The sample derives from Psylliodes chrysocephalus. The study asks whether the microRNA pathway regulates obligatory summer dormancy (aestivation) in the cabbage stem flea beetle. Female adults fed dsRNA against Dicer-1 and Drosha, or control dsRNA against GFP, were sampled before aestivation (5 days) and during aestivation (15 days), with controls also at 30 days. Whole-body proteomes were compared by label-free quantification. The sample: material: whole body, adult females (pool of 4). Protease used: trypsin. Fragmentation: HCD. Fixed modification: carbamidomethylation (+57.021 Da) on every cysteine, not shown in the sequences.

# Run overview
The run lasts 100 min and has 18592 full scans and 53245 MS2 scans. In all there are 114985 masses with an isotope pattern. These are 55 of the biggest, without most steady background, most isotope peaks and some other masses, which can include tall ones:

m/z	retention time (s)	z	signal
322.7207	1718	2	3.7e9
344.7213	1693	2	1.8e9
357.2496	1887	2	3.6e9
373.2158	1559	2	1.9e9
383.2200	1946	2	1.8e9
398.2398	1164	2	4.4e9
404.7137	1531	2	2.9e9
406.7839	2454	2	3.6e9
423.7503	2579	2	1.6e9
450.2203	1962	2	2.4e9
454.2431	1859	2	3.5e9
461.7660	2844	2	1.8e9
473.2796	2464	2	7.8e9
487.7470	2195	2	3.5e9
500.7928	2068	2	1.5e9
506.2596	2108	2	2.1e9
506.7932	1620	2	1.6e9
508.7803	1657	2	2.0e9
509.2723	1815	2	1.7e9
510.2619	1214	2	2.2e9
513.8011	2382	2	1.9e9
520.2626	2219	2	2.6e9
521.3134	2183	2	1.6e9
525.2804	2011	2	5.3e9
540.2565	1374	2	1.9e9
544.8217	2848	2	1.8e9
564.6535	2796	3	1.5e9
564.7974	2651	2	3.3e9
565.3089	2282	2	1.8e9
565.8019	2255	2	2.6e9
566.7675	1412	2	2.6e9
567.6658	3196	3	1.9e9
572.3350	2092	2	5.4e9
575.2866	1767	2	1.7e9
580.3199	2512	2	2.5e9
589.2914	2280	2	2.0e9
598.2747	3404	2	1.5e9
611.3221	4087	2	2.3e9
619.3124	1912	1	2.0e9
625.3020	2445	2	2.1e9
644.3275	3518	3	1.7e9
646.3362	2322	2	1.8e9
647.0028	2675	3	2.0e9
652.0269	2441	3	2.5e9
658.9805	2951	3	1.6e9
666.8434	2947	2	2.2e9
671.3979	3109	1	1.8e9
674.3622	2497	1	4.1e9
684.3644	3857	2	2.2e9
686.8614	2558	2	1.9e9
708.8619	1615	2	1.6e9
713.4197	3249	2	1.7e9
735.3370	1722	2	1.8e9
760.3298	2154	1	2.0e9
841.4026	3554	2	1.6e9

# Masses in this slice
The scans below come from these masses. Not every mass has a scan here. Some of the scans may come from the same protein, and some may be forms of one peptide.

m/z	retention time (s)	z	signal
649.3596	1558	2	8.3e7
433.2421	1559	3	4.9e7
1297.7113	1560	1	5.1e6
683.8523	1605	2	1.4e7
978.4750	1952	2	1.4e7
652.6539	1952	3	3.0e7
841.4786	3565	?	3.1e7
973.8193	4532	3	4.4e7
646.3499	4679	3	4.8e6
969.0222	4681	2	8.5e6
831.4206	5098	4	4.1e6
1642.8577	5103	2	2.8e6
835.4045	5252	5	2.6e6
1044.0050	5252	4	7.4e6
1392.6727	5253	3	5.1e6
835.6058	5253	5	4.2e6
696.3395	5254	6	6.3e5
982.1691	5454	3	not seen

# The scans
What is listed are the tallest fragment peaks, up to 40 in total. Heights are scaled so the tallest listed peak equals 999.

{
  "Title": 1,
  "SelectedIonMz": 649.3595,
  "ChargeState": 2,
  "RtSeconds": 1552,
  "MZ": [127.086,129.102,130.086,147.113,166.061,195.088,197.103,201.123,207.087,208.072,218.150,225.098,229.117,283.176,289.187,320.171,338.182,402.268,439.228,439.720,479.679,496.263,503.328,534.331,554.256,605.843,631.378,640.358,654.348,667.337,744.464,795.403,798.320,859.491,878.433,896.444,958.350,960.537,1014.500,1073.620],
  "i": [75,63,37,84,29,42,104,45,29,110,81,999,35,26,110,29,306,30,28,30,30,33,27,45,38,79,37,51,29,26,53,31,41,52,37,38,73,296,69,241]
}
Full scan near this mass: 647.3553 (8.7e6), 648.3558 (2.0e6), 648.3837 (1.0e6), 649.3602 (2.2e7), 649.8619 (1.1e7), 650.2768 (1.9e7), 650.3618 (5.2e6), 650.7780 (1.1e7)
Proposed sequence: SHITDLQTIAAK
P(correct): 99%
Protein: Mitochondrial 3-ketoacyl-coa thiolase (PSYICH_LOCUS5255, A0A9P0CS18)
Peaks accounted for: y1-H2O = 129.10; y1-NH3 = 130.09; y1 = 147.11; a2 = 197.10; y2-NH3 = 201.12; b2-H2O = 207.09; y2 = 218.15; b2 = 225.10; DL internal = 229.12; y3 = 289.19; b3-H2O = 320.17; b3 = 338.18; y4 = 402.27; b4 = 439.23; b8-H2O 2+ = 439.72; b9-H2O 2+ = 496.26; b5 = 554.26; y11 2+ = 605.84; y6 = 631.38; p-H2O 2+ = 640.36; b6 = 667.34; y7 = 744.46; b7 = 795.40; y8 = 859.49; b8-H2O = 878.43; b8 = 896.44; y9 = 960.54; y10 = 1073.62

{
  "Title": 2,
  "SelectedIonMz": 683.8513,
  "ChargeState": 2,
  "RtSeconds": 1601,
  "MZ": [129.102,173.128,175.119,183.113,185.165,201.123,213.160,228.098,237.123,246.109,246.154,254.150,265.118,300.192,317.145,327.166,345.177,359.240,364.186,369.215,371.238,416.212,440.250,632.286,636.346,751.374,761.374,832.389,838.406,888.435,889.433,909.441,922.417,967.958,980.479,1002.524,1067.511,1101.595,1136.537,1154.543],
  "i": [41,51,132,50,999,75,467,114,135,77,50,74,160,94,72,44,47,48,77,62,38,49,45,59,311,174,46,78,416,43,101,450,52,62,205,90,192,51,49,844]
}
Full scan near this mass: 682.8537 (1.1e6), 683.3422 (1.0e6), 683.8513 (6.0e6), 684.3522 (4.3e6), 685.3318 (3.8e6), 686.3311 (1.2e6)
Proposed sequence: VISSAASDGGYLAR
P(correct): 99%
Protein: Mitochondrial 3-ketoacyl-coa thiolase (PSYICH_LOCUS5255, A0A9P0CS18)
Peaks accounted for: IS-CO internal = 173.13; y1 = 175.12; IS-H2O internal = 183.11; a2 = 185.17; IS internal = 201.12; b2 = 213.16; SSA-H2O internal = 228.10; SSA internal = 246.11; y2 = 246.15; b3 = 300.19; SSAA internal = 317.15; y3 = 359.24; b4-H2O = 369.22; b5-H2O = 440.25; y6 = 636.35; y7 = 751.37; y8 = 838.41; y9 = 909.44; y10 = 980.48; y11 = 1067.51; y12-H2O = 1136.54; y12 = 1154.54

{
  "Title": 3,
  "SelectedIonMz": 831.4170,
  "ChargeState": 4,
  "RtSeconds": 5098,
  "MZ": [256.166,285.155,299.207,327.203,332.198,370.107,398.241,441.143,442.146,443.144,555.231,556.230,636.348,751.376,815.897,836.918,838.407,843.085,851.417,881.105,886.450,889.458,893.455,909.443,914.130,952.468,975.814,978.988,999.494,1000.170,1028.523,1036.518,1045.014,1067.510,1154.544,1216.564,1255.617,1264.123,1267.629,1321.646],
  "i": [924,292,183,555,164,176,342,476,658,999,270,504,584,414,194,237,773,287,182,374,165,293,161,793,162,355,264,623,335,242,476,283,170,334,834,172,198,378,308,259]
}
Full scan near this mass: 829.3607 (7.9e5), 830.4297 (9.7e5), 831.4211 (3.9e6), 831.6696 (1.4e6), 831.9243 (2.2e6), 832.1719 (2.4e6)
Proposed sequence: AALAAANVNPEIVDSVVIGNVISSAASDGGYLAR and a calcium ion in place of two protons (+37.947 Da), position not fixed by the fragments
P(correct): 40%
Protein: Mitochondrial 3-ketoacyl-coa thiolase (PSYICH_LOCUS5255, A0A9P0CS18), if the peptide is right
Peaks accounted for: b3 = 256.17; ANV internal = 285.16; a4 = 299.21; b4 = 327.20; b5 = 398.24; y6 = 636.35; y7 = 751.38; y8 = 838.41; y9 = 909.44; y11 = 1067.51; y12 = 1154.54; y25-NH3 2+ = 1255.62; y25 2+ = 1264.12; y13 = 1267.63

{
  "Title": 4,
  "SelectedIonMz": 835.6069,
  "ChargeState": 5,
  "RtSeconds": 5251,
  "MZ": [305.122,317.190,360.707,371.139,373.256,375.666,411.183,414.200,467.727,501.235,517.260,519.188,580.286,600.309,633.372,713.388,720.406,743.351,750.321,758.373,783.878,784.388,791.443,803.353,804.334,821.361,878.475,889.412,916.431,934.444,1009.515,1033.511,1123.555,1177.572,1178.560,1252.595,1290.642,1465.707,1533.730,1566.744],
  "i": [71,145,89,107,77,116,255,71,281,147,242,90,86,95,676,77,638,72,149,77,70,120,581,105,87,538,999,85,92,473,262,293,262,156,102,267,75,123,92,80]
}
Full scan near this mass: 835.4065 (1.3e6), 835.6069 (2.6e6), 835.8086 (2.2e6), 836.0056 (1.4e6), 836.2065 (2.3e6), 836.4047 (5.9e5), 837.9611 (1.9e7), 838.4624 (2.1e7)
Proposed sequence: LCGSGFQAIVSGLQDIETGCAEISLTGGVENMSASPYVVR selected as M+1
P(correct): 90%
Protein: Mitochondrial 3-ketoacyl-coa thiolase (PSYICH_LOCUS5255, A0A9P0CS18)
Peaks accounted for: y5 2+ = 317.19; y6 2+ = 360.71; y3 = 373.26; GLQD internal = 414.20; y5 = 633.37; y6 = 720.41; b7 = 750.32; y15 2+ = 783.88; y7 = 791.44; b8-H2O = 803.35; b8-NH3 = 804.33; b8 = 821.36; y8 = 878.48; b9-H2O = 916.43; b9 = 934.44; y9 = 1009.52; b10 = 1033.51; y10 = 1123.56; b12 = 1177.57; y11 = 1252.60; b13 = 1290.64; y14 = 1465.71; b15 = 1533.73; y15 = 1566.74

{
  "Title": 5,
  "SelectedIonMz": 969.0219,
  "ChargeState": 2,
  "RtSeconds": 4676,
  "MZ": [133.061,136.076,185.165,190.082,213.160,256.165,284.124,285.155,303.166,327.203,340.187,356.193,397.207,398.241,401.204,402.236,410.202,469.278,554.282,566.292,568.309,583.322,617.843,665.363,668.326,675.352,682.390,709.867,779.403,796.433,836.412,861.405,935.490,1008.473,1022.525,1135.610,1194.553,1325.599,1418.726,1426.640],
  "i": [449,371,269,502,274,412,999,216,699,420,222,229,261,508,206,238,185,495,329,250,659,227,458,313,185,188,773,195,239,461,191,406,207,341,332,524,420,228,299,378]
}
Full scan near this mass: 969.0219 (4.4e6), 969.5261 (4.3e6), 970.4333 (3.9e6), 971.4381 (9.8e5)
Proposed sequence: AALAAANVNPEIVDSVVIGN
P(correct): 99%
Protein: Mitochondrial 3-ketoacyl-coa thiolase (PSYICH_LOCUS5255, A0A9P0CS18)
Peaks accounted for: y1 = 133.06; IV-CO internal = 185.17; y2 = 190.08; IV internal = 213.16; b3 = 256.17; y3-H2O = 285.16; y3 = 303.17; b4 = 327.20; PEI internal = 340.19; AANV internal = 356.19; b5 = 398.24; VDSV internal = 401.20; y4 = 402.24; b6 = 469.28; PEIVD internal = 554.28; b7-NH3 = 566.29; b7 = 583.32; b8-NH3 = 665.36; b8 = 682.39; b9-NH3 = 779.40; b9 = 796.43; b11 = 1022.53; b12 = 1135.61; b15-H2O = 1418.73

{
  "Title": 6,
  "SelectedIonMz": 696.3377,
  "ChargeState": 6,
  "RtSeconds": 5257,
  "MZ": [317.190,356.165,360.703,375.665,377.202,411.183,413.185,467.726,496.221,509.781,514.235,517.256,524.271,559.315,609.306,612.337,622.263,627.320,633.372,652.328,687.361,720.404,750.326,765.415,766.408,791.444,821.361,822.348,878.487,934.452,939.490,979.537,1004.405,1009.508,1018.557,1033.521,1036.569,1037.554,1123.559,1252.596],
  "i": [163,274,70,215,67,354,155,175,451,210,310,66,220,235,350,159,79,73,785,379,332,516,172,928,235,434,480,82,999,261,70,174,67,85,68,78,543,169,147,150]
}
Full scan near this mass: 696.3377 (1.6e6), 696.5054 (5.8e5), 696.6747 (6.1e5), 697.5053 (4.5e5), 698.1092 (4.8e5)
Proposed sequence: LCGSGFQAIVSGLQDIETGCAEISLTGGVENMSASPYVVR
P(correct): 90%
Protein: Mitochondrial 3-ketoacyl-coa thiolase (PSYICH_LOCUS5255, A0A9P0CS18)
Peaks accounted for: y5 2+ = 317.19; y6 2+ = 360.70; b6 = 622.26; y5 = 633.37; y6 = 720.40; b7 = 750.33; y7 = 791.44; b8 = 821.36; y8 = 878.49; b9 = 934.45; y9 = 1009.51; b10 = 1033.52; y10 = 1123.56; y11 = 1252.60

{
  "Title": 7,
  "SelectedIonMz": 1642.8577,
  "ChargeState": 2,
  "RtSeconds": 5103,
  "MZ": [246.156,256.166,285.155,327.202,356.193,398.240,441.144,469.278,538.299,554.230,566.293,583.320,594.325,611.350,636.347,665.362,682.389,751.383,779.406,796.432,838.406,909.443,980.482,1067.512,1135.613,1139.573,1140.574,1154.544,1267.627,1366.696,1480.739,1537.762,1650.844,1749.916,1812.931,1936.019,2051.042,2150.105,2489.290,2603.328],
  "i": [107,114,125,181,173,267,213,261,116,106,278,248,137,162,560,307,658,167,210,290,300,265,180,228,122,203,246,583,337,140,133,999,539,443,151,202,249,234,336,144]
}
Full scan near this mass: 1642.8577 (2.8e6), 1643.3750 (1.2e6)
Relative to scan 5, the neutral mass is about 1347.67 Da heavier. The peaks in common include that scan's b3, b4, b5, b6, b7, b8, b9 and b12. Shifted by that mass: scan 5's y1 to 1480.74 (y15 here), y2 to 1537.76 (y16 here), y3 to 1650.84 (y17 here), y4 to 1749.92 (y18 here).
Proposed sequence: AALAAANVNPEIVDSVVIGNVISSAASDGGYLAR
P(correct): 99%
Protein: Mitochondrial 3-ketoacyl-coa thiolase (PSYICH_LOCUS5255, A0A9P0CS18)
Peaks accounted for: y2 = 246.16; b3 = 256.17; ANV internal = 285.16; b4 = 327.20; AANV internal = 356.19; b5 = 398.24; b6 = 469.28; b7-NH3 = 566.29; b7 = 583.32; y6 = 636.35; b8-NH3 = 665.36; b8 = 682.39; b9-NH3 = 779.41; b9 = 796.43; y8 = 838.41; y9 = 909.44; y10 = 980.48; y11 = 1067.51; b12 = 1135.61; y12 = 1154.54; y13 = 1267.63; y14 = 1366.70; y15 = 1480.74; y16 = 1537.76; y17 = 1650.84; y18 = 1749.92; y20 = 1936.02; y21 = 2051.04; y22 = 2150.11; y25 = 2489.29; y26 = 2603.33

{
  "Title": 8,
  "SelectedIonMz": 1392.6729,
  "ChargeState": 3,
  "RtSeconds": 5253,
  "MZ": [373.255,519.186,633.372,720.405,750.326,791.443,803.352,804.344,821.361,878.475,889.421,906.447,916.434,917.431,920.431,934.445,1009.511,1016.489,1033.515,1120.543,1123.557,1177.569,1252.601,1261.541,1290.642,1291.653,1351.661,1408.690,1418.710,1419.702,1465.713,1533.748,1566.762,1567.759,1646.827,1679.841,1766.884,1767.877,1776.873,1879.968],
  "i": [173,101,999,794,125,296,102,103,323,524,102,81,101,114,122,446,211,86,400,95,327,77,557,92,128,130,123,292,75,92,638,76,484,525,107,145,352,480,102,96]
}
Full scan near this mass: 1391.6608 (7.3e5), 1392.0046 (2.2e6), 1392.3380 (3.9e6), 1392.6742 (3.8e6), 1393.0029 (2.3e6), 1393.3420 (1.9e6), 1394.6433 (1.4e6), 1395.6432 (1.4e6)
Proposed sequence: LCGSGFQAIVSGLQDIETGCAEISLTGGVENMSASPYVVR selected as M+3
P(correct): 99%
Protein: Mitochondrial 3-ketoacyl-coa thiolase (PSYICH_LOCUS5255, A0A9P0CS18)
Peaks accounted for: y3 = 373.26; y5 = 633.37; y6 = 720.41; b7 = 750.33; y7 = 791.44; b8-H2O = 803.35; b8 = 821.36; y8 = 878.48; a9 = 906.45; b9-H2O = 916.43; b9-H2O isotope = 917.43; b9 = 934.45; y9 = 1009.51; b10-NH3 = 1016.49; b10 = 1033.52; b11 = 1120.54; y10 = 1123.56; b12 = 1177.57; y11 = 1252.60; b13 = 1290.64; b13 isotope = 1291.65; y12 = 1351.66; y13 = 1408.69; b14 = 1418.71; b14 isotope = 1419.70; y14 = 1465.71; b15 = 1533.75; y15 = 1566.76; y15 isotope = 1567.76; b16 = 1646.83; y16 = 1679.84; y17 = 1766.88; y17 isotope = 1767.88; y18 = 1879.97

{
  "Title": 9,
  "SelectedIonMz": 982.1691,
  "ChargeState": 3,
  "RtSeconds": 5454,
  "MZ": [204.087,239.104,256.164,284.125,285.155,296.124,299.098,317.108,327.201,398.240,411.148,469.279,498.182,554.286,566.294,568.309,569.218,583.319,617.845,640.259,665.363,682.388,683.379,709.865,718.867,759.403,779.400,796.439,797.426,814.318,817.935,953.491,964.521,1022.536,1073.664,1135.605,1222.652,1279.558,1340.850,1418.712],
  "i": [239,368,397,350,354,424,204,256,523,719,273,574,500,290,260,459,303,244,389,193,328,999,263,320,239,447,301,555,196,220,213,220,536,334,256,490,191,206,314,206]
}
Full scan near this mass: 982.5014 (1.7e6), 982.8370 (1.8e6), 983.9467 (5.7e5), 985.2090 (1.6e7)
Against scan 7, this peptide measures about 340.22 Da lighter. The peaks in common include that scan's b3, b4, b5, b6, b7, b8, b9 and b12. Shifted by that mass: scan 7's y6 to 296.12 (y3 here), y8 to 498.18 (y5 here), y9 to 569.22 (y6 here), y10 to 640.26 (y7 here), y12 to 814.32 (y9 here).
Proposed sequence: AALAAANVNPEIVDSVVIGNVISSAASDGGY
P(correct): 99%
Protein: Mitochondrial 3-ketoacyl-coa thiolase (PSYICH_LOCUS5255, A0A9P0CS18)
Peaks accounted for: y2 = 239.10; b3 = 256.16; ANV internal = 285.16; y3 = 296.12; SDGG internal = 317.11; b4 = 327.20; b5 = 398.24; y4 = 411.15; b6 = 469.28; y5 = 498.18; PEIVD internal = 554.29; b7-NH3 = 566.29; y6 = 569.22; b7 = 583.32; y7 = 640.26; b8-NH3 = 665.36; b8 = 682.39; b9-NH3 = 779.40; b9 = 796.44; y9 = 814.32; b11 = 1022.54; b12 = 1135.61; b15-H2O = 1418.71

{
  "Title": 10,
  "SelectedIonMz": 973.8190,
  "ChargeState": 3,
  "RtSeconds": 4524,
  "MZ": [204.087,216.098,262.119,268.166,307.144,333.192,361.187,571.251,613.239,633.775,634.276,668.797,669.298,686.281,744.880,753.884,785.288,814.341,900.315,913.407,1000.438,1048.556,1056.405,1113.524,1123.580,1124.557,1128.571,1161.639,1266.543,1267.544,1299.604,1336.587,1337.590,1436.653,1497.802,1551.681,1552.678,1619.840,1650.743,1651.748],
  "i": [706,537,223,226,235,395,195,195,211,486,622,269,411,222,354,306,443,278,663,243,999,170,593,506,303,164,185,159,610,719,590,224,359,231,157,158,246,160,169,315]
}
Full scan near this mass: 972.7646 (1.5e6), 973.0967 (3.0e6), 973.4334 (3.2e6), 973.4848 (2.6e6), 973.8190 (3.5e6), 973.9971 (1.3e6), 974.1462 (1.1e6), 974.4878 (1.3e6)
Proposed sequence: FGGVPLGHSPVLEDTIWLSVQDTYCK selected as M+1
P(correct): 99%
Protein: Mitochondrial 3-ketoacyl-coa thiolase (PSYICH_LOCUS5255, A0A9P0CS18)
Peaks accounted for: b3 = 262.12; PLG internal = 268.17; y2 = 307.14; a4 = 333.19; b4 = 361.19; y4 = 571.25; y5 = 686.28; b15-H2O 2+ = 744.88; b15 2+ = 753.88; y6 = 814.34; y7 = 913.41; y8 = 1000.44; b11 = 1048.56; y9 = 1113.52; b12 = 1161.64; y10 = 1299.60; b16 = 1619.84

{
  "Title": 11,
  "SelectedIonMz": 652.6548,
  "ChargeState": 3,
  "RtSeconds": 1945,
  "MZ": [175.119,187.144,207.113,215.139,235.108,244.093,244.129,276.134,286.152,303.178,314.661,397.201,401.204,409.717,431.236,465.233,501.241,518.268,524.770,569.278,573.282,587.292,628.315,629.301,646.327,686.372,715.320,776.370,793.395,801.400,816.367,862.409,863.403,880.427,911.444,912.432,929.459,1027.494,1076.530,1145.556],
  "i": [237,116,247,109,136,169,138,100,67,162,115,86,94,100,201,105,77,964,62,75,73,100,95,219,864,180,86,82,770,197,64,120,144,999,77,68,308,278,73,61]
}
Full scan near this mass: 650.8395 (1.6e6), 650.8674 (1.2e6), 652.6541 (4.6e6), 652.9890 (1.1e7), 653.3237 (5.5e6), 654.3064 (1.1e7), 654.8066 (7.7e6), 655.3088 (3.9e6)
Proposed sequence: LTKDEVDQFSFQSQQR
P(correct): 99%
Protein: Mitochondrial 3-ketoacyl-coa thiolase (PSYICH_LOCUS5255, A0A9P0CS18)
Peaks accounted for: y1 = 175.12; a2 = 187.14; FS-CO internal = 207.11; b2 = 215.14; FS internal = 235.11; DQ internal = 244.09; KD internal = 244.13; QF internal = 276.13; y2-NH3 = 286.15; y2 = 303.18; y5-H2O 2+ = 314.66; y6 2+ = 397.20; b7 2+ = 401.20; y3 = 431.24; b8 2+ = 465.23; y4-NH3 = 501.24; y4 = 518.27; y9-H2O 2+ = 569.28; b10-H2O 2+ = 573.28; y5-H2O = 628.32; y5-NH3 = 629.30; y5 = 646.33; b6 = 686.37; y6-NH3 = 776.37; y6 = 793.40; b7 = 801.40; y7-H2O = 862.41; y7-NH3 = 863.40; y7 = 880.43; b8-H2O = 911.44; b8-NH3 = 912.43; b8 = 929.46; y8 = 1027.49; b9 = 1076.53; b10-H2O = 1145.56

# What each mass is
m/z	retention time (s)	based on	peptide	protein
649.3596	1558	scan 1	SHITDLQTIAAK	Mitochondrial 3-ketoacyl-coa thiolase (A0A9P0CS18)
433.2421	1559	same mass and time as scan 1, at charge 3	SHITDLQTIAAK	Mitochondrial 3-ketoacyl-coa thiolase (A0A9P0CS18)
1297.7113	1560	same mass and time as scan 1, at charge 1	SHITDLQTIAAK	Mitochondrial 3-ketoacyl-coa thiolase (A0A9P0CS18)
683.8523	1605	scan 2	VISSAASDGGYLAR	Mitochondrial 3-ketoacyl-coa thiolase (A0A9P0CS18)
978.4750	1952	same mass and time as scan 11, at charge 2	LTKDEVDQFSFQSQQR	Mitochondrial 3-ketoacyl-coa thiolase (A0A9P0CS18)
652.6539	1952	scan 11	LTKDEVDQFSFQSQQR	Mitochondrial 3-ketoacyl-coa thiolase (A0A9P0CS18)
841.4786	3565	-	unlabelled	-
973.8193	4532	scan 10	FGGVPLGHSPVLEDTIWLSVQDTYCK selected as M+1	Mitochondrial 3-ketoacyl-coa thiolase (A0A9P0CS18)
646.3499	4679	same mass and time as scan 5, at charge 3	AALAAANVNPEIVDSVVIGN	Mitochondrial 3-ketoacyl-coa thiolase (A0A9P0CS18)
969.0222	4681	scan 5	AALAAANVNPEIVDSVVIGN	Mitochondrial 3-ketoacyl-coa thiolase (A0A9P0CS18)
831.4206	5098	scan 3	AALAAANVNPEIVDSVVIGNVISSAASDGGYLAR + a calcium ion in place of two protons (+37.947 Da) (site open) (only a guess)	Mitochondrial 3-ketoacyl-coa thiolase (A0A9P0CS18), if the peptide is right
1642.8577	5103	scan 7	AALAAANVNPEIVDSVVIGNVISSAASDGGYLAR	Mitochondrial 3-ketoacyl-coa thiolase (A0A9P0CS18)
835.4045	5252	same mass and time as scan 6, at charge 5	LCGSGFQAIVSGLQDIETGCAEISLTGGVENMSASPYVVR	Mitochondrial 3-ketoacyl-coa thiolase (A0A9P0CS18)
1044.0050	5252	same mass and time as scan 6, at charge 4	LCGSGFQAIVSGLQDIETGCAEISLTGGVENMSASPYVVR	Mitochondrial 3-ketoacyl-coa thiolase (A0A9P0CS18)
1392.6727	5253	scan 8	LCGSGFQAIVSGLQDIETGCAEISLTGGVENMSASPYVVR selected as M+3	Mitochondrial 3-ketoacyl-coa thiolase (A0A9P0CS18)
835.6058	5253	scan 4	LCGSGFQAIVSGLQDIETGCAEISLTGGVENMSASPYVVR selected as M+1	Mitochondrial 3-ketoacyl-coa thiolase (A0A9P0CS18)
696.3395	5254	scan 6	LCGSGFQAIVSGLQDIETGCAEISLTGGVENMSASPYVVR	Mitochondrial 3-ketoacyl-coa thiolase (A0A9P0CS18)
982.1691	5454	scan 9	AALAAANVNPEIVDSVVIGNVISSAASDGGY	Mitochondrial 3-ketoacyl-coa thiolase (A0A9P0CS18)

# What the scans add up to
- Scans 1, 2, 4, 5, 6, 7, 8, 9, 10 and 11: 8 peptides of Mitochondrial 3-ketoacyl-coa thiolase (PSYICH_LOCUS5255, A0A9P0CS18). These scans cover residues 28-73, 93-132, 136-161 and 177-192 of its 399 residues. Scan 3 may belong here too.